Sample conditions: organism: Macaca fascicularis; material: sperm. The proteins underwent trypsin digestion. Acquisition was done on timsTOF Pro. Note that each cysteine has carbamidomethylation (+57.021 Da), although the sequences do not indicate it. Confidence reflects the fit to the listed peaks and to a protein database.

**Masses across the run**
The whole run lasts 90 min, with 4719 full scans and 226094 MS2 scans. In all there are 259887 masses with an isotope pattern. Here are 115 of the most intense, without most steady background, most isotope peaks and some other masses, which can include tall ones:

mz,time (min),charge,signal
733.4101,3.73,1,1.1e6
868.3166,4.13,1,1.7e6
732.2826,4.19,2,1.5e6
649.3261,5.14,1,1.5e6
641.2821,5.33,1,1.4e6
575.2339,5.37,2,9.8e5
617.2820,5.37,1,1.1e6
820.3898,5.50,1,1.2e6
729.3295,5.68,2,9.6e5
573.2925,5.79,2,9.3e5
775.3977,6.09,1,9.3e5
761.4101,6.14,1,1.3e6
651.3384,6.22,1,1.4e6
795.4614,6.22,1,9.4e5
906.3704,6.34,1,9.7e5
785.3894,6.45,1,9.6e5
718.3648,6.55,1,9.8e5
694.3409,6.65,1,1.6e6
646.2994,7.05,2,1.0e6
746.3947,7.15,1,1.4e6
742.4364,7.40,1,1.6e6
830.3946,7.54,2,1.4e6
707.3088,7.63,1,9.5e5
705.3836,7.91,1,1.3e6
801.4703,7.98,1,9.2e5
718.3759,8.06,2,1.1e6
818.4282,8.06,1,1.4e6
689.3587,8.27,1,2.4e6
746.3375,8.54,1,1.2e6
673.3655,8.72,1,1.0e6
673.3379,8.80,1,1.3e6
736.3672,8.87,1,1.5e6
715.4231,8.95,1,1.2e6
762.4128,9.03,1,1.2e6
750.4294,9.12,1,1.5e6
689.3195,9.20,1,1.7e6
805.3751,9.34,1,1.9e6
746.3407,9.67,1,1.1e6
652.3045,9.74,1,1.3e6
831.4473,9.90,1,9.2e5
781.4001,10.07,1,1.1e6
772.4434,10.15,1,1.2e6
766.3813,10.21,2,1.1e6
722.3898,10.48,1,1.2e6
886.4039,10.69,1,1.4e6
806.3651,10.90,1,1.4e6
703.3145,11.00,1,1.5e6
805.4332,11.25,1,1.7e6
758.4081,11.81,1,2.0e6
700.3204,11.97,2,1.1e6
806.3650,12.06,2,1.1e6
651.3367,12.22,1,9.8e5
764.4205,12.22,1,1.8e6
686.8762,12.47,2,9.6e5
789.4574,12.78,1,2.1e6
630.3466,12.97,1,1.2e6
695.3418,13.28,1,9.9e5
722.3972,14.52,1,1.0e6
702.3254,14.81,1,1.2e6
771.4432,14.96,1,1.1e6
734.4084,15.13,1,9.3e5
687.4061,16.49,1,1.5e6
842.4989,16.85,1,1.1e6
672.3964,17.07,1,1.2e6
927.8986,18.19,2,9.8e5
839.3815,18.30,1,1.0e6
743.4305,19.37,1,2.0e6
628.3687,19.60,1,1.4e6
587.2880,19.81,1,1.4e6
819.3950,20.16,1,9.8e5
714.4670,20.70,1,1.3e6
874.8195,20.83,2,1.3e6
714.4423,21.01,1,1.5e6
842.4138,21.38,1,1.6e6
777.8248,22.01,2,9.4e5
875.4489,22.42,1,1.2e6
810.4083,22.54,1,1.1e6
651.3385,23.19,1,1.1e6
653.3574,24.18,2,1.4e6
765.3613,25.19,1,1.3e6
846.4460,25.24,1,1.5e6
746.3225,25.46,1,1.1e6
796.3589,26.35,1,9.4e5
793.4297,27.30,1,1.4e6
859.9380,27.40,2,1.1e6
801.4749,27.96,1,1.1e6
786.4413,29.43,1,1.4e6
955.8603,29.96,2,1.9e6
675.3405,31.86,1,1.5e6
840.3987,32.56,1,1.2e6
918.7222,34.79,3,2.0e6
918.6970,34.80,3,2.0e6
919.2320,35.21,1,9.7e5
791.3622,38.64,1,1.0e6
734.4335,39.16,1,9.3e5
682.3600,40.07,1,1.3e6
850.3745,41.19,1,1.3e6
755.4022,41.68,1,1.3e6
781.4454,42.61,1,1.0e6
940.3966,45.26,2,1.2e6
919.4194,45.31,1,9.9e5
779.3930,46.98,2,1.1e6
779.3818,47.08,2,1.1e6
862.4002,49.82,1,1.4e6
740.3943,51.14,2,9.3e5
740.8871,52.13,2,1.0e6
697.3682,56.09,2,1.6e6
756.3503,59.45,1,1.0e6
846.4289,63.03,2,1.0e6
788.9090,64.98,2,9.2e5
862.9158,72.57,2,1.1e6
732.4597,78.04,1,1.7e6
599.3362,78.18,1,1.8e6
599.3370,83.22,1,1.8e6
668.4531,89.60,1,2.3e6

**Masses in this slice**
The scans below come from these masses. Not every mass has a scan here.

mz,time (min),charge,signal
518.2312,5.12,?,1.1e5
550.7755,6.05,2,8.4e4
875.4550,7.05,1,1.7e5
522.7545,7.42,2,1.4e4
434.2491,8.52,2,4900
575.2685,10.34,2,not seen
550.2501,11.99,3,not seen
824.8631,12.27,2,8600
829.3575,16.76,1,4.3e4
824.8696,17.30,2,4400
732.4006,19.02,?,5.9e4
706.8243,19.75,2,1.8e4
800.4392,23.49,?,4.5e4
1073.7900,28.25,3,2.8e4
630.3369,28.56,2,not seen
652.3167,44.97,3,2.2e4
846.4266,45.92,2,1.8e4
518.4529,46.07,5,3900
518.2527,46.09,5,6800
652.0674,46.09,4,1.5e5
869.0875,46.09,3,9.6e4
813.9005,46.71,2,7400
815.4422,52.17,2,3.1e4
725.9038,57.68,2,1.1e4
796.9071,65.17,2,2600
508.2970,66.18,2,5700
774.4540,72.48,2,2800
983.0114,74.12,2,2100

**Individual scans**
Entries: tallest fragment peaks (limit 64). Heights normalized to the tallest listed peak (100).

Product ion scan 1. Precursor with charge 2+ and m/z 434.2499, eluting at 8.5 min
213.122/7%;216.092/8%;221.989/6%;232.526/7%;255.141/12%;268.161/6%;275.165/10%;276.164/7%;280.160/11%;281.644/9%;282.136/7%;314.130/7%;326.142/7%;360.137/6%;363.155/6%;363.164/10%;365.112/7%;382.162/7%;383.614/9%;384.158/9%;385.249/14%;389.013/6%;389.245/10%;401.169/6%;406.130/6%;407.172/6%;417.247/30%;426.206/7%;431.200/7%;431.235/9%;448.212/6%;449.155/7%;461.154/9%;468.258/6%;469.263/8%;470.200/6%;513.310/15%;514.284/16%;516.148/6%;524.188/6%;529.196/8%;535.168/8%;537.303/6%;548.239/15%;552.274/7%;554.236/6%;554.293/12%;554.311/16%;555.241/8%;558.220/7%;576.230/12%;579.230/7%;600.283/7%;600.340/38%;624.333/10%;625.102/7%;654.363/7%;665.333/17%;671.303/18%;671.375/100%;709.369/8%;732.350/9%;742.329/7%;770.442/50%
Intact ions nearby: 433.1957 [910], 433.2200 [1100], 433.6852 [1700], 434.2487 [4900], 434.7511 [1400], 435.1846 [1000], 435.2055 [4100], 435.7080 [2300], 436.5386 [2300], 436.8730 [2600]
Putative peptide: PVASQLPR
Confidence: 0.99
Ion assignments:
671.375 y6
770.442 y7
600.340 y5
513.310 y4
385.249 y3
255.141 y2-17
268.161 b3

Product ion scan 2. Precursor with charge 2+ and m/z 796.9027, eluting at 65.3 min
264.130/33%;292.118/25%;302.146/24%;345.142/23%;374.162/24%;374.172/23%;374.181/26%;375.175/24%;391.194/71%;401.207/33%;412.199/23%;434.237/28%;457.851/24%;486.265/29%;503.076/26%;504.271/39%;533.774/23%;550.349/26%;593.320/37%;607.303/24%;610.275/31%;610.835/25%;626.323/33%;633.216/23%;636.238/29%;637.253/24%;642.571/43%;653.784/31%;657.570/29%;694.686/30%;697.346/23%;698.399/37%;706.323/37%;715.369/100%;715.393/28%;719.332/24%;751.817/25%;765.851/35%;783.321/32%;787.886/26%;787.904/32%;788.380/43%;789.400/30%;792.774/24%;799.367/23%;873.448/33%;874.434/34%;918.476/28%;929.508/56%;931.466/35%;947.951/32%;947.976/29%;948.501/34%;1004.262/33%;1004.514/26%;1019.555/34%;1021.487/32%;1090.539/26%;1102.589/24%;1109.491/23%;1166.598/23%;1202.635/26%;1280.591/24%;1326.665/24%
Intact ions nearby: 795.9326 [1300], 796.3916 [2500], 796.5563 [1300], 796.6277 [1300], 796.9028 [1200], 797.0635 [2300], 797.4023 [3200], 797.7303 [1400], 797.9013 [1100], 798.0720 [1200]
Putative peptide: QYVLCTLPHITTF
Confidence: 0.35
Other contenders: something unlisted (prob. 0.65)
Ion assignments:
715.369 y6
391.194 b3
929.508 y8
788.380 prec-17^2
504.271 b4
264.130 a2
787.904 prec-18^2
486.265 b4-18
1202.635 y10
1326.665 b11
374.172 b3-17

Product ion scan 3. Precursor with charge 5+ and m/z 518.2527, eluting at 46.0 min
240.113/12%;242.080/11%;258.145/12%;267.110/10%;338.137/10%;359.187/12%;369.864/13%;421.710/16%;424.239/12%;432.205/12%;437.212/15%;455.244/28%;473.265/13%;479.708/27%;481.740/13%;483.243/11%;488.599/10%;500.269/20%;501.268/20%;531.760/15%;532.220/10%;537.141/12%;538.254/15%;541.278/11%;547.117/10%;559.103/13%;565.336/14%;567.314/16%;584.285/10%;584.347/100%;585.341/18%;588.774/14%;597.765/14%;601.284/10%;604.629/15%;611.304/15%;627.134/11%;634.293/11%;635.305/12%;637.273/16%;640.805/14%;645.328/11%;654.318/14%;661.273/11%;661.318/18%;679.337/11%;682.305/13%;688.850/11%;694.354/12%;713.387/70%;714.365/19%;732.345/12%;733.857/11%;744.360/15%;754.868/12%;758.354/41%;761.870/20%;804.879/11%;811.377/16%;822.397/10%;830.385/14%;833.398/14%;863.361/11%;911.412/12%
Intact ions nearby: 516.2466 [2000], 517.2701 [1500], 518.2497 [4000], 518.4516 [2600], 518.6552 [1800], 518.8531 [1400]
Putative peptide: KEELEEVAHELAETEHENT[-18.0106]VLR
Confidence: 0.35
Other contenders: something unlisted (prob. 0.65)
Ion assignments:
584.347 y5
713.387 y6
758.354 b6
500.269 b4
761.870 y13^2
567.314 y5-17
611.304 b5-18
437.212 internal EVAH
531.760 y9-18^2
654.318 b11^2
588.774 b10-18^2
830.385 y14^2
640.805 y11^2
481.740 y8-17^2
911.412 b8-17
359.187 a3
258.145 b2
688.850 y12-17^2
483.243 b4-17
804.879 b14^2
645.328 b11-18^2

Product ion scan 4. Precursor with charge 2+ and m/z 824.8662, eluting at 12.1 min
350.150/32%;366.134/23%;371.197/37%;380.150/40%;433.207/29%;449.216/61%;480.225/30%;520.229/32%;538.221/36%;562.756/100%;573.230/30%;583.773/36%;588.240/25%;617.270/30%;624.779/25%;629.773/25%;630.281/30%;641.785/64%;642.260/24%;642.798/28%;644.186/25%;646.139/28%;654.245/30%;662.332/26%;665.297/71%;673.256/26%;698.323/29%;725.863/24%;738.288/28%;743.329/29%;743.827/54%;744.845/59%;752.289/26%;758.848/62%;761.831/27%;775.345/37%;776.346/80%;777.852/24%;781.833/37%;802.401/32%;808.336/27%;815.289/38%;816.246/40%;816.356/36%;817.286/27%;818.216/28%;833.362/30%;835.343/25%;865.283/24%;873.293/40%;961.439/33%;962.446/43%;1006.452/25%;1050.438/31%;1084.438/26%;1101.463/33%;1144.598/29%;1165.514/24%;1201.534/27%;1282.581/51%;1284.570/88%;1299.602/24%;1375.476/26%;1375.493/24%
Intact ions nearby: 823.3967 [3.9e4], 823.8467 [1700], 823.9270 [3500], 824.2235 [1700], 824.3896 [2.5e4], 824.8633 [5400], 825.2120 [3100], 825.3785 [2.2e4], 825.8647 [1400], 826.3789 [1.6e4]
Putative peptide: unassigned

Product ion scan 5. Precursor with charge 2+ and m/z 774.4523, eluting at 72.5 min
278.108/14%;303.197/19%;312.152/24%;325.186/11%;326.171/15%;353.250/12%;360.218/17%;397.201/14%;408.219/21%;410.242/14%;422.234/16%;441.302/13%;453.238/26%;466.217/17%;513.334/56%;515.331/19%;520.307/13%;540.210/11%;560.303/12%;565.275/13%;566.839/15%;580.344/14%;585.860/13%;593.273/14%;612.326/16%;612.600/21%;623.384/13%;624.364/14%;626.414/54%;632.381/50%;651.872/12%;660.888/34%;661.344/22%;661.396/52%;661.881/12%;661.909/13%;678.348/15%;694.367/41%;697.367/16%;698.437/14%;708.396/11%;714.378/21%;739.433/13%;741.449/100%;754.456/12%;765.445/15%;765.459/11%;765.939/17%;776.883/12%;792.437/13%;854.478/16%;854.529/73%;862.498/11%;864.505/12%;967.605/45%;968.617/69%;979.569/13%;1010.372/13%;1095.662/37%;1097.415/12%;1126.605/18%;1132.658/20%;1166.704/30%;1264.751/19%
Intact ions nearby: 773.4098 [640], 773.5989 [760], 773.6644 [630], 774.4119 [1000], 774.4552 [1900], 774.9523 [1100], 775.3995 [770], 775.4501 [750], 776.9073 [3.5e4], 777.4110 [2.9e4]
Putative peptide: AGVGPAQLLDLPLGVK
Confidence: 0.99
Ion assignments:
741.449 y7
854.529 y8
513.334 y5
626.414 y6
632.381 y12^2
967.605 y9
694.367 b8
1095.662 y10
660.888 y13^2
1166.704 y11
453.238 b6
303.197 y3
765.939 prec-17^2
623.384 y12-18^2
651.872 y13-18^2
765.459 prec-18^2

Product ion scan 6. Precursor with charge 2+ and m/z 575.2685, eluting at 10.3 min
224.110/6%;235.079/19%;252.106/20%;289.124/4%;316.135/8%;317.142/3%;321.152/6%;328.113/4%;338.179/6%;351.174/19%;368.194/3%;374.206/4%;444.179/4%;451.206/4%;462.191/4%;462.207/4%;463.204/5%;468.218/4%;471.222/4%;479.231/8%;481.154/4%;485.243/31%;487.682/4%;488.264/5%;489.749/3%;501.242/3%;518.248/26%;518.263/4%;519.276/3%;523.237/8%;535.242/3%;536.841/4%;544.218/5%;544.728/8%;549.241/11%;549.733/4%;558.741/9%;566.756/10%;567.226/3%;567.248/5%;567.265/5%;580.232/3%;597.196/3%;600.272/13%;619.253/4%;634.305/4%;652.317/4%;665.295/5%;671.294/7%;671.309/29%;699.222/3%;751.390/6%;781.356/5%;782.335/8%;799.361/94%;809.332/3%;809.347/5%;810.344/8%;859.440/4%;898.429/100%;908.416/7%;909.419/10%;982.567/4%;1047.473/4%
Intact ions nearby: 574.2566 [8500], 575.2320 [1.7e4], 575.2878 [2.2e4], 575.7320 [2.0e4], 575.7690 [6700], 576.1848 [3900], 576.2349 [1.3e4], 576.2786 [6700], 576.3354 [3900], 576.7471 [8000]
Putative peptide: NHVQADFYR
Confidence: 0.99
Ion assignments:
898.429 y7
799.361 y6
485.243 y3
671.309 y5
518.248 y8^2
252.106 b2
235.079 b2-17
351.174 b3
600.272 y4
566.756 prec-17^2
782.335 y6-17
479.231 b4
321.152 y2-17
338.179 y2
224.110 a2
781.356 y6-18
665.295 b6
462.207 b4-17
468.218 y3-17
462.191 internal QADF

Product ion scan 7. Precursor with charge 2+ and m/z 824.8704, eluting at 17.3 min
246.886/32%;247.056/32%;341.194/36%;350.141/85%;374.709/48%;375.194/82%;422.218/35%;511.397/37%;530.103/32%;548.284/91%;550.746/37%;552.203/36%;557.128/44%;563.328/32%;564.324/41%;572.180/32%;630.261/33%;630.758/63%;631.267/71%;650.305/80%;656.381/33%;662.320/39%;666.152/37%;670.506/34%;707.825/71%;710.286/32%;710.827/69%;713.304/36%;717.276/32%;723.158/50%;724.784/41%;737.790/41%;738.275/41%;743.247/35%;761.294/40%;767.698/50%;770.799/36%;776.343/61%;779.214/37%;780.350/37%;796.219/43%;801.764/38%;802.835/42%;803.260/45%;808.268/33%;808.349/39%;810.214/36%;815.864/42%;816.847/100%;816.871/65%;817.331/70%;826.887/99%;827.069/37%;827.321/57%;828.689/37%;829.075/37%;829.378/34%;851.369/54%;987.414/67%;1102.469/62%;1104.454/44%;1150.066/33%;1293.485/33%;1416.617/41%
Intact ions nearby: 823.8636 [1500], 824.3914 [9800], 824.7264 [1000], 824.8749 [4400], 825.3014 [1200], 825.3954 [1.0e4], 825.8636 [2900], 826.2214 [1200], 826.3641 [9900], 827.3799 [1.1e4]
Putative peptide: PHDVVNHLSCDEAR
Confidence: 0.35
Other contenders: something unlisted (prob. 0.65)
Ion assignments:
548.284 b5
350.141 b3
375.194 y3
650.305 y11^2
707.825 y12^2
987.414 y8
776.343 y13^2
815.864 prec-18^2
662.320 b6

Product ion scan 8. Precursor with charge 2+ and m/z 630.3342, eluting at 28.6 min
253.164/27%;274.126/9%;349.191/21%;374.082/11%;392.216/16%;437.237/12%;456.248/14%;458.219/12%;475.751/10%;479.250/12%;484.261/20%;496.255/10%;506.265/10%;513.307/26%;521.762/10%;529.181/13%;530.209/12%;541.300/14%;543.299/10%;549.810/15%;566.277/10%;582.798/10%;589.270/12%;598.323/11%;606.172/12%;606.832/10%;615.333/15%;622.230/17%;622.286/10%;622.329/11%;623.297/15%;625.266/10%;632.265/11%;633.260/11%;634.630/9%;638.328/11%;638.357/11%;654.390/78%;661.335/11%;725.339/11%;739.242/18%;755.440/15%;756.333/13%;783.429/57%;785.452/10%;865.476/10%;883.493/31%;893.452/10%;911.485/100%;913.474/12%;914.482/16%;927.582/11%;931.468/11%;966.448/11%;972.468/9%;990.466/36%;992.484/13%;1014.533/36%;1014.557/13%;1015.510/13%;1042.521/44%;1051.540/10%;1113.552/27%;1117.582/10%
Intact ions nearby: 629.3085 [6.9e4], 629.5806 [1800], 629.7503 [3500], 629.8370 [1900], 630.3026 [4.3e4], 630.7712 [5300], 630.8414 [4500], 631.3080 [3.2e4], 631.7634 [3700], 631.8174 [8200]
Putative peptide: IRPSSLEQMAK
Confidence: 0.99
Ion assignments:
911.485 b8
654.390 b6
783.429 b7
1042.521 b9
1014.533 a9
990.466 y9
883.493 a8
1113.552 b10
253.164 b2-17
513.307 a5
349.191 y3
392.216 b7^2
541.300 b5
456.248 b8^2
458.219 internal SLEQ
589.270 y5-17
521.762 b9^2
893.452 y8
972.468 y9-18

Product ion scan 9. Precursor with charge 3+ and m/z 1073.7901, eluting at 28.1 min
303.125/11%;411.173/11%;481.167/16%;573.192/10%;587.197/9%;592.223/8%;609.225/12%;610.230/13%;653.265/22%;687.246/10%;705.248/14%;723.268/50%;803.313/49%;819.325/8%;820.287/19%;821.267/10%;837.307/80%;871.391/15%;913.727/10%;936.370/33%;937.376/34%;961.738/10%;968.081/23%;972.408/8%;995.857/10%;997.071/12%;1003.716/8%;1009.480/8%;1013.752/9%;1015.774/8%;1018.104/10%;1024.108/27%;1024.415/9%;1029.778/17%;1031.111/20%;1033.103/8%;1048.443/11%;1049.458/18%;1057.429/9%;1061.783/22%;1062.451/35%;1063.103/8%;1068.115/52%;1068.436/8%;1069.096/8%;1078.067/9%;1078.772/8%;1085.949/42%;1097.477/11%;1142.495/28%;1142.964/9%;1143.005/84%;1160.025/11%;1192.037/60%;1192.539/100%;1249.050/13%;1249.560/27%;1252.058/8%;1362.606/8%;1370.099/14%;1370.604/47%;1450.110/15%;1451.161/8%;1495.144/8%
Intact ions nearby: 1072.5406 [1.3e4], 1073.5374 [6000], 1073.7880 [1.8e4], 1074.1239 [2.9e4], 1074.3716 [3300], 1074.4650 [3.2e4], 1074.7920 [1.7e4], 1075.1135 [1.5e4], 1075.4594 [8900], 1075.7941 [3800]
Putative peptide: CIHSSAM[+15.9949]PQNYQDSLGHEVIVNNQCSTN
Confidence: 0.90
Ion assignments:
1192.539 b21^2 M+1
837.307 y7
1192.037 b21^2
1068.115 prec-17^3
723.268 y6
803.313 b7
1085.949 b19^2
937.376 y8 M+1
936.370 y8
1142.495 b20^2
1249.560 b22^2 M+1
653.265 b11^2
820.287 y7-17
1049.458 y9
481.167 y4
1450.110 b25^2
705.248 y6-18
1370.099 b24^2
1249.050 b22^2
609.225 y5
303.125 y3-18
411.173 b3

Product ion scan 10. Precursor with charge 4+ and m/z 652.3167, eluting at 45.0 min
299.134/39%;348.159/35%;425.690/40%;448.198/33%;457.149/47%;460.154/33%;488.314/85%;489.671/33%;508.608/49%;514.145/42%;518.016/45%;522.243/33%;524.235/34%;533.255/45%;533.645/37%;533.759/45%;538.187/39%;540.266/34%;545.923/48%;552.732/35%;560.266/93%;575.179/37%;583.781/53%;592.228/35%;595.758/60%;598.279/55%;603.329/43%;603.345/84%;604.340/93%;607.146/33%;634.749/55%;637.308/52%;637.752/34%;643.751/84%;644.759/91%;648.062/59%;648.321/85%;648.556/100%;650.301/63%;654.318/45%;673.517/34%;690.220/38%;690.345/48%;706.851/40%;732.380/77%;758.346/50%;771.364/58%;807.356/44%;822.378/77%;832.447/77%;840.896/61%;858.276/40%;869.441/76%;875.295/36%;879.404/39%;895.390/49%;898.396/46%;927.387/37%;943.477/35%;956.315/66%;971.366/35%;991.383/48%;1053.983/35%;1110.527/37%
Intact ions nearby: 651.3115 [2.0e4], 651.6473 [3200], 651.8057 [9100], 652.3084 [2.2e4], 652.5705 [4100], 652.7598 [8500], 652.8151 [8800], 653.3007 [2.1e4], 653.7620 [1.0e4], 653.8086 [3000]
Putative peptide: KEELEEVAHELAETEHEN[+0.9840]TVLR
Confidence: 0.98
Ion assignments:
560.266 y14^3
488.314 y4
603.345 y5
732.380 y6
869.441 y7
650.301 y11^2
648.062 prec-17^4
771.364 y13^2
758.346 b6
533.759 b9^2 M+1
654.318 b11^2
533.255 b9^2
706.851 y12^2
1110.527 y19^2
1053.983 y18^2

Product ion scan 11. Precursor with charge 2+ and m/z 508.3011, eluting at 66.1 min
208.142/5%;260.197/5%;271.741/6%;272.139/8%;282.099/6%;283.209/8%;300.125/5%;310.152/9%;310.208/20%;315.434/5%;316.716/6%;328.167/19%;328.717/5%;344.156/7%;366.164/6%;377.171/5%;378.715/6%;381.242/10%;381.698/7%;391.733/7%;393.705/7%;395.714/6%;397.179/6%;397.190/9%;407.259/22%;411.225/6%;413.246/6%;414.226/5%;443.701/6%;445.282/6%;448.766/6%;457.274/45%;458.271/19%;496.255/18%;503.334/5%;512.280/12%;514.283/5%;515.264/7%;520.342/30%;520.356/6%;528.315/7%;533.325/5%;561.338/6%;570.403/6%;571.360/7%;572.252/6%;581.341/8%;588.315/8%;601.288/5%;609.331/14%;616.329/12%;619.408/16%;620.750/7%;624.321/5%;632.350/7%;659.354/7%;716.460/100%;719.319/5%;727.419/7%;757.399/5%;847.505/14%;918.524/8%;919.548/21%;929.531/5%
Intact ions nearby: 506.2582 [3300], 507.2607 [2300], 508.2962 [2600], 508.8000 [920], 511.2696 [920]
Putative peptide: PAMPVIFIK
Confidence: 0.99
Ion assignments:
716.460 y6
457.274 internal PVIF
407.259 y3
310.208 y5^2
328.167 internal MPV
496.255 b5
619.408 y5
609.331 b6
847.505 y7
397.190 b4
272.139 a3
918.524 y8
581.341 a6
520.356 y4
260.197 y2

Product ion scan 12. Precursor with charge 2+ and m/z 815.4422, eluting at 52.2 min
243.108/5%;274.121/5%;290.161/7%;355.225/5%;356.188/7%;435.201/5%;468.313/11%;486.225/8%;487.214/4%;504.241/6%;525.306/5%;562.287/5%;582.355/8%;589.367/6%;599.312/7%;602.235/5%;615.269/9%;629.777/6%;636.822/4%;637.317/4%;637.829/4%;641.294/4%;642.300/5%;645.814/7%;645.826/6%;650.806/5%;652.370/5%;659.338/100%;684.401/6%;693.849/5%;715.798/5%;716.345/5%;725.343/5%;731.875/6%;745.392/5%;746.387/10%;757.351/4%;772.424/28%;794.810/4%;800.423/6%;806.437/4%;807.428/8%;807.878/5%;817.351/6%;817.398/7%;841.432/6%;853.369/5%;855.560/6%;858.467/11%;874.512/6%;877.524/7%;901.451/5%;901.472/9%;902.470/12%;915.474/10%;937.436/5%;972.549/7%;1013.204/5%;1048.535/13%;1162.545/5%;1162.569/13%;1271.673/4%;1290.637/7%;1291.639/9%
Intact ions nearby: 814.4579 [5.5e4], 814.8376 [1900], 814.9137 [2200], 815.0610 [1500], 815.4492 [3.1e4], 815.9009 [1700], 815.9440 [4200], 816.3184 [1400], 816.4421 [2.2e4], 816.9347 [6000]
Putative peptide: IIIQNFEIPTTANR
Confidence: 0.99
Ion assignments:
659.338 y6
772.424 y7
1048.535 y9
1162.569 y10
468.313 b4
858.467 b7
901.472 y8
1291.639 y11 M+1
582.355 b5
356.188 internal IQN
1290.637 y11
504.241 internal NFEI
841.432 b7-17
645.826 y11^2
243.108 internal QN
693.849 y12-17^2
562.287 y5
637.317 y11-17^2
806.437 prec-18^2
636.822 y11-18^2

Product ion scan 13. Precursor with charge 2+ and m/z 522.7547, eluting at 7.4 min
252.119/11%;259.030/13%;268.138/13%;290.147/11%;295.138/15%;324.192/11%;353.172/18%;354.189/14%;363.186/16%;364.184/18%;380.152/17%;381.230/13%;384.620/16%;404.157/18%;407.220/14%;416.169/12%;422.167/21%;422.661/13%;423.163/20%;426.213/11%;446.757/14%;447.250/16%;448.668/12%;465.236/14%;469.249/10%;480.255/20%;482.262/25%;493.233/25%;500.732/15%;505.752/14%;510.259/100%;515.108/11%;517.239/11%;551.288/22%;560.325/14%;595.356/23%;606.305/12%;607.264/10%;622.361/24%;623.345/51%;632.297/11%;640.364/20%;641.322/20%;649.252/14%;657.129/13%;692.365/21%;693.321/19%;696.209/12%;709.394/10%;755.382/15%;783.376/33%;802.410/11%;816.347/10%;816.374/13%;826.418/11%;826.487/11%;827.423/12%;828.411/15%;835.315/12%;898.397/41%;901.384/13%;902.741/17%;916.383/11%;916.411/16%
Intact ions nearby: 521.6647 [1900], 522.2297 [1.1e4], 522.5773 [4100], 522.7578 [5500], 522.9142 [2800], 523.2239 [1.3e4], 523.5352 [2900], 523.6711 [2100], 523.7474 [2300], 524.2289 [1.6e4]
Putative peptide: ERLE[-18.0106]LCDK
Confidence: 0.45
Other contenders: E[-18.0106]RLELCDK (prob. 0.35); something unlisted (prob. 0.20)
Localization is not certain.
Ion assignments, assuming the first:
510.259 b4
623.345 b5
898.397 b7
783.376 b6
493.233 b4-17
422.167 y3
404.157 y3-18
755.382 a6
268.138 b2-18
517.239 y4-18

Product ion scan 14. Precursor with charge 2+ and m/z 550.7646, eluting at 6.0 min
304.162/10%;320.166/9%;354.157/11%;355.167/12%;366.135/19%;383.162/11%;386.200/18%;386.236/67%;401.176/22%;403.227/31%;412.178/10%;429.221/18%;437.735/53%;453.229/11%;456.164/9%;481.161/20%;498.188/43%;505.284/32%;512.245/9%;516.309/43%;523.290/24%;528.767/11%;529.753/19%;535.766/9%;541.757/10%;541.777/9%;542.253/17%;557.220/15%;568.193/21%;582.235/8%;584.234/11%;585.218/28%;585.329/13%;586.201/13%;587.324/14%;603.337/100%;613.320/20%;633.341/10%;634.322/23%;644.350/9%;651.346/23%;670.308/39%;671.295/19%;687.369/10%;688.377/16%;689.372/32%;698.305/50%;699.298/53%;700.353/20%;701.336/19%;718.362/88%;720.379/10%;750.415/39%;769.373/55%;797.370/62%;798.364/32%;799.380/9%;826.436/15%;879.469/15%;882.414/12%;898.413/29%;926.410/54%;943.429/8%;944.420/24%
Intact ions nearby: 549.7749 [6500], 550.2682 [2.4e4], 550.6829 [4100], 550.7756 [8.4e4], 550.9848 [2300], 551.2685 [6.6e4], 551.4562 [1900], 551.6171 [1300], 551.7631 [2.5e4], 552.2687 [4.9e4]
Putative peptide: [-18.0106]-EDRDSLVER
Confidence: 0.75
Other contenders: something unlisted (prob. 0.25)
Ion assignments:
603.337 y5
718.362 y6
797.370 b7
769.373 a7
926.410 b8
437.735 y7^2
698.305 b6
516.309 y4
498.188 b4
670.308 a6
403.227 y3
898.413 a8
585.218 b5
568.193 b5-17
700.353 y6-18
481.161 b4-17
701.336 y6-17
366.135 b3-17
386.200 y3-17
429.221 y7-17^2
542.253 prec-17^2
585.329 y5-18
355.167 a3
383.162 b3
541.757 prec-18^2
304.162 y2

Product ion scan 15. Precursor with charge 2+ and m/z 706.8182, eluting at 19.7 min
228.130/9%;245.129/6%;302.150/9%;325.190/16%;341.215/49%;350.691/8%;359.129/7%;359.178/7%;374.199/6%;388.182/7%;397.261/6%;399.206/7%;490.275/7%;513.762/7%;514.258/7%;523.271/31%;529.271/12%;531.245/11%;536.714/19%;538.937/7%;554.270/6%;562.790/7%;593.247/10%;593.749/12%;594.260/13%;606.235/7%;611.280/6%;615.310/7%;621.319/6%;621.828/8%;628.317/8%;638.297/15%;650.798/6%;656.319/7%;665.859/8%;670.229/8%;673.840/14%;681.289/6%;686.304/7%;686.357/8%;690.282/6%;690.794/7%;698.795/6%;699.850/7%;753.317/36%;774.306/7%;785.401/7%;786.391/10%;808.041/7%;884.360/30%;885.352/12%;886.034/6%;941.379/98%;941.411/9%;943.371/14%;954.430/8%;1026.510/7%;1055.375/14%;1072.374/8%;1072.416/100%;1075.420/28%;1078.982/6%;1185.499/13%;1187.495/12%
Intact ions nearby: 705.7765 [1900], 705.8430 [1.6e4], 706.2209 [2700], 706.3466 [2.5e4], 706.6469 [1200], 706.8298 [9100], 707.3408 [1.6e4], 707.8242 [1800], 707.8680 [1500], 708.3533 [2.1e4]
Putative peptide: NLIMGMDDNHPR
Confidence: 0.99
Ion assignments:
1072.416 y9
941.379 y8
341.215 b3
753.317 y6
523.271 y4
884.360 y7
536.714 y9^2
638.297 y5
1055.375 y9-17
1185.499 y10
593.749 y10^2 M+1
529.271 b5
593.247 y10^2
228.130 b2
302.150 internal IMG
245.129 internal IM

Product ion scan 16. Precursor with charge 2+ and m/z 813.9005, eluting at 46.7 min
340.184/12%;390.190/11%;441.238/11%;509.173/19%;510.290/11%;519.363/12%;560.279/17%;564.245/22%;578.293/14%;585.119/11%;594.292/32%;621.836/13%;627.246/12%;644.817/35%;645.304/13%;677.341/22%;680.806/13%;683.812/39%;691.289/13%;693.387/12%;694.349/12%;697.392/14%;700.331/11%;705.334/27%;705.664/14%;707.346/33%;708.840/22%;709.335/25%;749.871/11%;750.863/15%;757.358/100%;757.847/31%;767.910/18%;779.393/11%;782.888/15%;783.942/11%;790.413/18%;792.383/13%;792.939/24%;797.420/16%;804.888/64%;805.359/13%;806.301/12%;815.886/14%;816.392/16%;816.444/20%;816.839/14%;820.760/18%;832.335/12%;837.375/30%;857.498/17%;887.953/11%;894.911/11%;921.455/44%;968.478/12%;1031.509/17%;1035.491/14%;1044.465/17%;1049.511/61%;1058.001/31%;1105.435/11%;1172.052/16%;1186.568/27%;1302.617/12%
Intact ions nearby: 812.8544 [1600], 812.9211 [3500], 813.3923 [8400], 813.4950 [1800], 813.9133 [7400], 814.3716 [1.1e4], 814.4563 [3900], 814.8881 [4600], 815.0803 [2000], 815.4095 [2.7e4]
Putative peptide: LPETHQMLLQTCR
Confidence: 0.99
Ion assignments:
757.358 y12^2
804.888 prec-18^2
1049.511 y8
921.455 y7
837.375 b7
1186.568 y9
564.245 y4
677.341 y5
708.840 y11^2
790.413 y6
560.279 b5-18
1031.509 y8-18
578.293 b5
340.184 b3
700.331 y11-17^2
441.238 b4

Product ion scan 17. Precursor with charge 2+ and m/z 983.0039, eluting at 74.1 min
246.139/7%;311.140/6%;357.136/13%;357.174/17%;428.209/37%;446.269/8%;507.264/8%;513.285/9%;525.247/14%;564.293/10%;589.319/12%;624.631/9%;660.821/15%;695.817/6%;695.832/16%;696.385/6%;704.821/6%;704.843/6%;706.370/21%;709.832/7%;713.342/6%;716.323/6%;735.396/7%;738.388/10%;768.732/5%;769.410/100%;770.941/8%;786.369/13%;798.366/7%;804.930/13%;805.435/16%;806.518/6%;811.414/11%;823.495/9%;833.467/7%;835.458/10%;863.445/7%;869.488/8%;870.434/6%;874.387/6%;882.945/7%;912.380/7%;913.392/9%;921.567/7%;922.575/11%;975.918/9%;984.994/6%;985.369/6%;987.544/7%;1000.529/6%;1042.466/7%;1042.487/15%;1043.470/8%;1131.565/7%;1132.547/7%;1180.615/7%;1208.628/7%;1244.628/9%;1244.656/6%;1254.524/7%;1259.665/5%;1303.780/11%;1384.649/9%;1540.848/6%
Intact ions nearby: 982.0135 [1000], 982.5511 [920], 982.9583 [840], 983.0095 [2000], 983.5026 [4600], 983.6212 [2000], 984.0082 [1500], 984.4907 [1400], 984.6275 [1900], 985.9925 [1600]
Putative peptide: VEQAPPVIYYVPDFISK
Confidence: 0.90
Ion assignments:
769.410 y13^2
428.209 b4
706.370 y6
357.174 b3
805.435 y7
804.930 y14^2
1131.565 y9
1244.656 y10
1259.665 b11

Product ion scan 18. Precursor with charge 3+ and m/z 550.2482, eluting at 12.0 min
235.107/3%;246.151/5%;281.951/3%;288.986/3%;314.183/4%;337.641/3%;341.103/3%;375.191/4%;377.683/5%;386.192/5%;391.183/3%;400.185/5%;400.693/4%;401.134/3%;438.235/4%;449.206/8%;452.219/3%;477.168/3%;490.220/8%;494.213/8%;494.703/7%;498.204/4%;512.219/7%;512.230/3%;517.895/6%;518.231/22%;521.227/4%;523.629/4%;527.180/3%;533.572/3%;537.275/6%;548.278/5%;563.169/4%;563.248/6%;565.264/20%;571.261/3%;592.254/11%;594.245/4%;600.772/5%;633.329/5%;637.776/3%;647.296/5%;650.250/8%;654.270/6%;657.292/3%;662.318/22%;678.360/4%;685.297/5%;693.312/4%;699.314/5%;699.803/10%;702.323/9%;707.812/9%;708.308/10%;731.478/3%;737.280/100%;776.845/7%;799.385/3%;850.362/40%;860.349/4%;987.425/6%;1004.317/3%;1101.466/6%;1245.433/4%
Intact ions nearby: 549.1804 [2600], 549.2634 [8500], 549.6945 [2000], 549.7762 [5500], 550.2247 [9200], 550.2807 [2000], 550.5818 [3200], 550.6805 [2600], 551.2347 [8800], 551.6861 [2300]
Putative peptide: PHDVVNHLSCDEAR
Confidence: 0.99
Ion assignments:
737.280 y6
850.362 y7
662.318 b6
592.254 y10-17^2
708.308 y12^2 M+1
707.812 y12^2
494.213 y8^2
449.206 b4
650.250 y5
490.220 y4
1101.466 y9
517.895 y13^3
987.425 y8
600.772 y10^2
400.185 b7^2
246.151 y2
548.278 b5
699.314 y12-17^2
375.191 y3
498.204 internal HLSC
571.261 b10-18^2
452.219 internal NHLS
637.776 b11^2
391.183 b7-18^2
799.385 b7

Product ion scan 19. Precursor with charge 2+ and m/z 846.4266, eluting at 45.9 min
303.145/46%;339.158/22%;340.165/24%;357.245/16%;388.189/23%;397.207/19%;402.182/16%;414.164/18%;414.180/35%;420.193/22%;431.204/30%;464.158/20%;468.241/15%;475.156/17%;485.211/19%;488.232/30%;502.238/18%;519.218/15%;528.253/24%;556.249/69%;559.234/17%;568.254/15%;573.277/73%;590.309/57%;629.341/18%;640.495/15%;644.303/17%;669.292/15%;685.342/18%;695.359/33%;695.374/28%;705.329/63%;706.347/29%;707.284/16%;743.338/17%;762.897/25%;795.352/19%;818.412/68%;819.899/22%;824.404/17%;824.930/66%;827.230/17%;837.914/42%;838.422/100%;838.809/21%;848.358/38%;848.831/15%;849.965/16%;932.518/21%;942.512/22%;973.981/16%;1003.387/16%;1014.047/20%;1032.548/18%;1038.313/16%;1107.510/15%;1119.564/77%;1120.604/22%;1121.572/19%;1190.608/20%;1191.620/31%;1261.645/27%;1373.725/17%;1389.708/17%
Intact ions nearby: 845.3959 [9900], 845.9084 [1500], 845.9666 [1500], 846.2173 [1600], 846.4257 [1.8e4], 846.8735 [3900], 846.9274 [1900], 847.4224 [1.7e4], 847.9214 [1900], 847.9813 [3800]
Putative peptide: K[+43.0058]MQAASTLIDGLSGEK
Confidence: 0.90
Ion assignments:
1119.564 y11
573.277 b5
556.249 b5-17
818.412 y8
705.329 y7
590.309 y6
303.145 b2
837.914 prec-17^2
414.180 b3-17
695.359 y14^2
431.204 b3
1261.645 y13
1190.608 y12
485.211 b4-17
502.238 b4
1032.548 y10
1389.708 y14
743.338 b7-18

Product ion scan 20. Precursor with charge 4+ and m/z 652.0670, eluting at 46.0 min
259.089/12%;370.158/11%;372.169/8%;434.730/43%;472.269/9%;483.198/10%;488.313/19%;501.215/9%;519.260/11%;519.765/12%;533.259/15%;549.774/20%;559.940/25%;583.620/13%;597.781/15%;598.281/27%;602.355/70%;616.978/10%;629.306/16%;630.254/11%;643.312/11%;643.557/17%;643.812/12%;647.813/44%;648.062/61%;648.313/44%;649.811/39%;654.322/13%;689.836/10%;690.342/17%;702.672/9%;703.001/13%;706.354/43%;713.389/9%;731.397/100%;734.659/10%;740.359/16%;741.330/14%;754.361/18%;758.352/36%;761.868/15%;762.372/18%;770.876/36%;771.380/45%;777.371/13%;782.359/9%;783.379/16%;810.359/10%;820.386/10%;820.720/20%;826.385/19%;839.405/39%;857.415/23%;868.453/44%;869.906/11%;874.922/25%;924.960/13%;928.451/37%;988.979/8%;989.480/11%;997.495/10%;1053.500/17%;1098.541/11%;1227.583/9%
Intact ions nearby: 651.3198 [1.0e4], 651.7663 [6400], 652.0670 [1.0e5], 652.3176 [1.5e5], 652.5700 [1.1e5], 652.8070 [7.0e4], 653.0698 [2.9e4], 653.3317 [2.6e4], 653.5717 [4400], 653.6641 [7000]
Compared with scan 10, this peptide measures about 1.00 Da lighter. The peaks in common include that scan's b6, b9^2, b11^2 and y4. Shifted by that mass, divided by the ion's charge: that scan's y5 to 602.355, y6 to 731.397, y7 to 868.453, y11^2 to 649.811, y12^2 to 706.354.
Putative peptide: KEELEEVAHELAETEHENTVLR
Confidence: 0.99
Ion assignments:
731.397 y6
602.355 y5
648.062 prec-17^4 M+1
771.380 y13^2 M+1
648.313 prec-17^4 M+2
868.453 y7
647.813 prec-17^4
706.354 y12^2
434.730 y7^2
839.405 y14^2
649.811 y11^2
928.451 b8
758.352 b6
770.876 y13^2
559.940 y14^3
874.922 y15^2
857.415 b7
549.774 y9^2
826.385 y21^3
488.313 y4
754.361 b13^2
762.372 y13-18^2 M+1
1053.500 y18^2
629.306 b5
740.359 y19^3
783.379 y20^3
761.868 y13-18^2
533.259 b9^2
597.781 b10^2
583.620 y15^3
654.322 b11^2
703.001 y18^3 M+1
259.089 internal EE
989.480 y17^2 M+1
370.158 b3-17
1098.541 y9
689.836 b12^2
997.495 y8
1227.583 y10
702.672 y18^3
713.389 y6-18
501.215 internal EELE
372.169 internal EEL
988.979 y17^2

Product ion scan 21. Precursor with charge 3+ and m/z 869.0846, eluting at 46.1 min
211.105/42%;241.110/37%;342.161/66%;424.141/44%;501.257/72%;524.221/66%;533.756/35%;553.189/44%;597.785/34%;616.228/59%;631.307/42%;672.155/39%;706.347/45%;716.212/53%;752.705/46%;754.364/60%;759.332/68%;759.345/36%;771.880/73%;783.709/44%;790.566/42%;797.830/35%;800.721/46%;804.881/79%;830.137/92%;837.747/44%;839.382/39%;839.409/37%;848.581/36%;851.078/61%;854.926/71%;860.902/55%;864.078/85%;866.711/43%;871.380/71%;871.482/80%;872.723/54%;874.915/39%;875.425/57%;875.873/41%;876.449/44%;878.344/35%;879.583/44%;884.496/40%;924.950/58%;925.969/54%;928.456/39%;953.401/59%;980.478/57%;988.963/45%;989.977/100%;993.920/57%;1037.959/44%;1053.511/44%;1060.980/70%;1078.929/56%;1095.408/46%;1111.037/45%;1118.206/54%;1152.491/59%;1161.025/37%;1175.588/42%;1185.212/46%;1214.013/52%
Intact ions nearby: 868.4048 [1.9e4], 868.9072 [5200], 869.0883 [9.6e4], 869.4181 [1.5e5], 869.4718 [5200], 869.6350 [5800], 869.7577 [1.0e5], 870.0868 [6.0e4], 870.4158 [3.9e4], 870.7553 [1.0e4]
The same neutral mass as scan 20, in a different charge state and at about the same time. The peaks in common include that scan's b8, b10^2, b13^2, y14^2, y15^2 and y18^2.
Putative peptide: KEELEEVAHELAETEHENTVLR
Confidence: 0.90
Ion assignments:
804.881 b14^2
754.364 b13^2
875.425 y15^2 M+1
980.478 y8-17
860.902 b15-17^2
1053.511 y18^2
928.456 b8
874.915 y15^2
839.409 y14^2
597.785 b10^2

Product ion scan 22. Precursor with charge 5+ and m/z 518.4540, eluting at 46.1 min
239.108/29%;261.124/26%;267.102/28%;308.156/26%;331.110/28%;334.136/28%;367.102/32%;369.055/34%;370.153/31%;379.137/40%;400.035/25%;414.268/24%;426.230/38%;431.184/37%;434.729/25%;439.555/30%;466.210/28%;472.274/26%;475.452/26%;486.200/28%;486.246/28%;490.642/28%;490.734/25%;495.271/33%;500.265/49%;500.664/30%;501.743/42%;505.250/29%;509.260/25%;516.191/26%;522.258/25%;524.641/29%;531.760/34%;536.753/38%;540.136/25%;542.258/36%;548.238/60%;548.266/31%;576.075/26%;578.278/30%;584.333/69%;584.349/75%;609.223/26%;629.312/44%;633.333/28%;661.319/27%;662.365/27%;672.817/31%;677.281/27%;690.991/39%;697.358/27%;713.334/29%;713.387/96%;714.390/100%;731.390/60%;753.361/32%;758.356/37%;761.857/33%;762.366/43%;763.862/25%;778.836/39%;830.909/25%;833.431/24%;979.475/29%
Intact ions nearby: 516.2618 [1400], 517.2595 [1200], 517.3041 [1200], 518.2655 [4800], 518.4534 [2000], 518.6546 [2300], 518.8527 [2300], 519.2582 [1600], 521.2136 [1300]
Putative peptide: no confident match

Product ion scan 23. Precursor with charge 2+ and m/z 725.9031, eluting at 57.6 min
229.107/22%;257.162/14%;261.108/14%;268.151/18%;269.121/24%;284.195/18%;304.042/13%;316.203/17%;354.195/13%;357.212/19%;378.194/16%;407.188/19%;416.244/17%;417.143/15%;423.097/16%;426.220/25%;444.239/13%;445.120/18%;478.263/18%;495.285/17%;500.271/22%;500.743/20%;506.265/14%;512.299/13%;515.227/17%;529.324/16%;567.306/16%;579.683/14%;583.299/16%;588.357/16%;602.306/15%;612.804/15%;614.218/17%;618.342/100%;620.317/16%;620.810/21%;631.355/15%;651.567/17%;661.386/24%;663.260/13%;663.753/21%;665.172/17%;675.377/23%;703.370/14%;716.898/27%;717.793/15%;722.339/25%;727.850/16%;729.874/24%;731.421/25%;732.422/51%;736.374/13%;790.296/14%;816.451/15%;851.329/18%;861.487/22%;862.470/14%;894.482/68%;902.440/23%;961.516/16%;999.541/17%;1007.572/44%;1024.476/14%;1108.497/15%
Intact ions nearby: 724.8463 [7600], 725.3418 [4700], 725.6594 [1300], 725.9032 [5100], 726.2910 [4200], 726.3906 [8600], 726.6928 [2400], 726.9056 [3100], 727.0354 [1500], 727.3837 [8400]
Putative peptide: TATGLLYIIETQK
Confidence: 0.90
Ion assignments:
618.342 y5
894.482 y7
1007.572 y8
716.898 prec-18^2
731.421 y6
675.377 y12^2
357.212 y6-18^2
284.195 internal GLL
495.285 y8-18^2
416.244 a5
631.355 y11-17^2
444.239 b5

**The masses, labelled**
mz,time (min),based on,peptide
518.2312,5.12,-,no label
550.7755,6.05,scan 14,[-18.0106]-EDRDSLVER (uncertain)
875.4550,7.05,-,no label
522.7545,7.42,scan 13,ERLE[-18.0106]LCDK (only a guess)
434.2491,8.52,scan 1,PVASQLPR
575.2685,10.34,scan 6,NHVQADFYR
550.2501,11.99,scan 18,PHDVVNHLSCDEAR
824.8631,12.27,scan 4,no label
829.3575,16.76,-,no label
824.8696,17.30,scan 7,PHDVVNHLSCDEAR (only a guess)
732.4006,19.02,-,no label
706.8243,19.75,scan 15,NLIMGMDDNHPR
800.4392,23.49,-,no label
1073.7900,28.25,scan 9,CIHSSAM[+15.9949]PQNYQDSLGHEVIVNNQCSTN
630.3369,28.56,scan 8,IRPSSLEQMAK
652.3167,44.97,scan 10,KEELEEVAHELAETEHEN[+0.9840]TVLR
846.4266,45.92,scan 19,K[+43.0058]MQAASTLIDGLSGEK
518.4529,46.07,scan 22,no label
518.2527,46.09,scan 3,KEELEEVAHELAETEHENT[-18.0106]VLR (only a guess)
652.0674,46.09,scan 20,KEELEEVAHELAETEHENTVLR
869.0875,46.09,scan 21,KEELEEVAHELAETEHENTVLR
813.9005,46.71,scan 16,LPETHQMLLQTCR
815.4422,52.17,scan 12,IIIQNFEIPTTANR
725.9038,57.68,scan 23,TATGLLYIIETQK
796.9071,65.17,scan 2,QYVLCTLPHITTF (only a guess)
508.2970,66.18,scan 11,PAMPVIFIK
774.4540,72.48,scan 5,AGVGPAQLLDLPLGVK
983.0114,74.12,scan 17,VEQAPPVIYYVPDFISK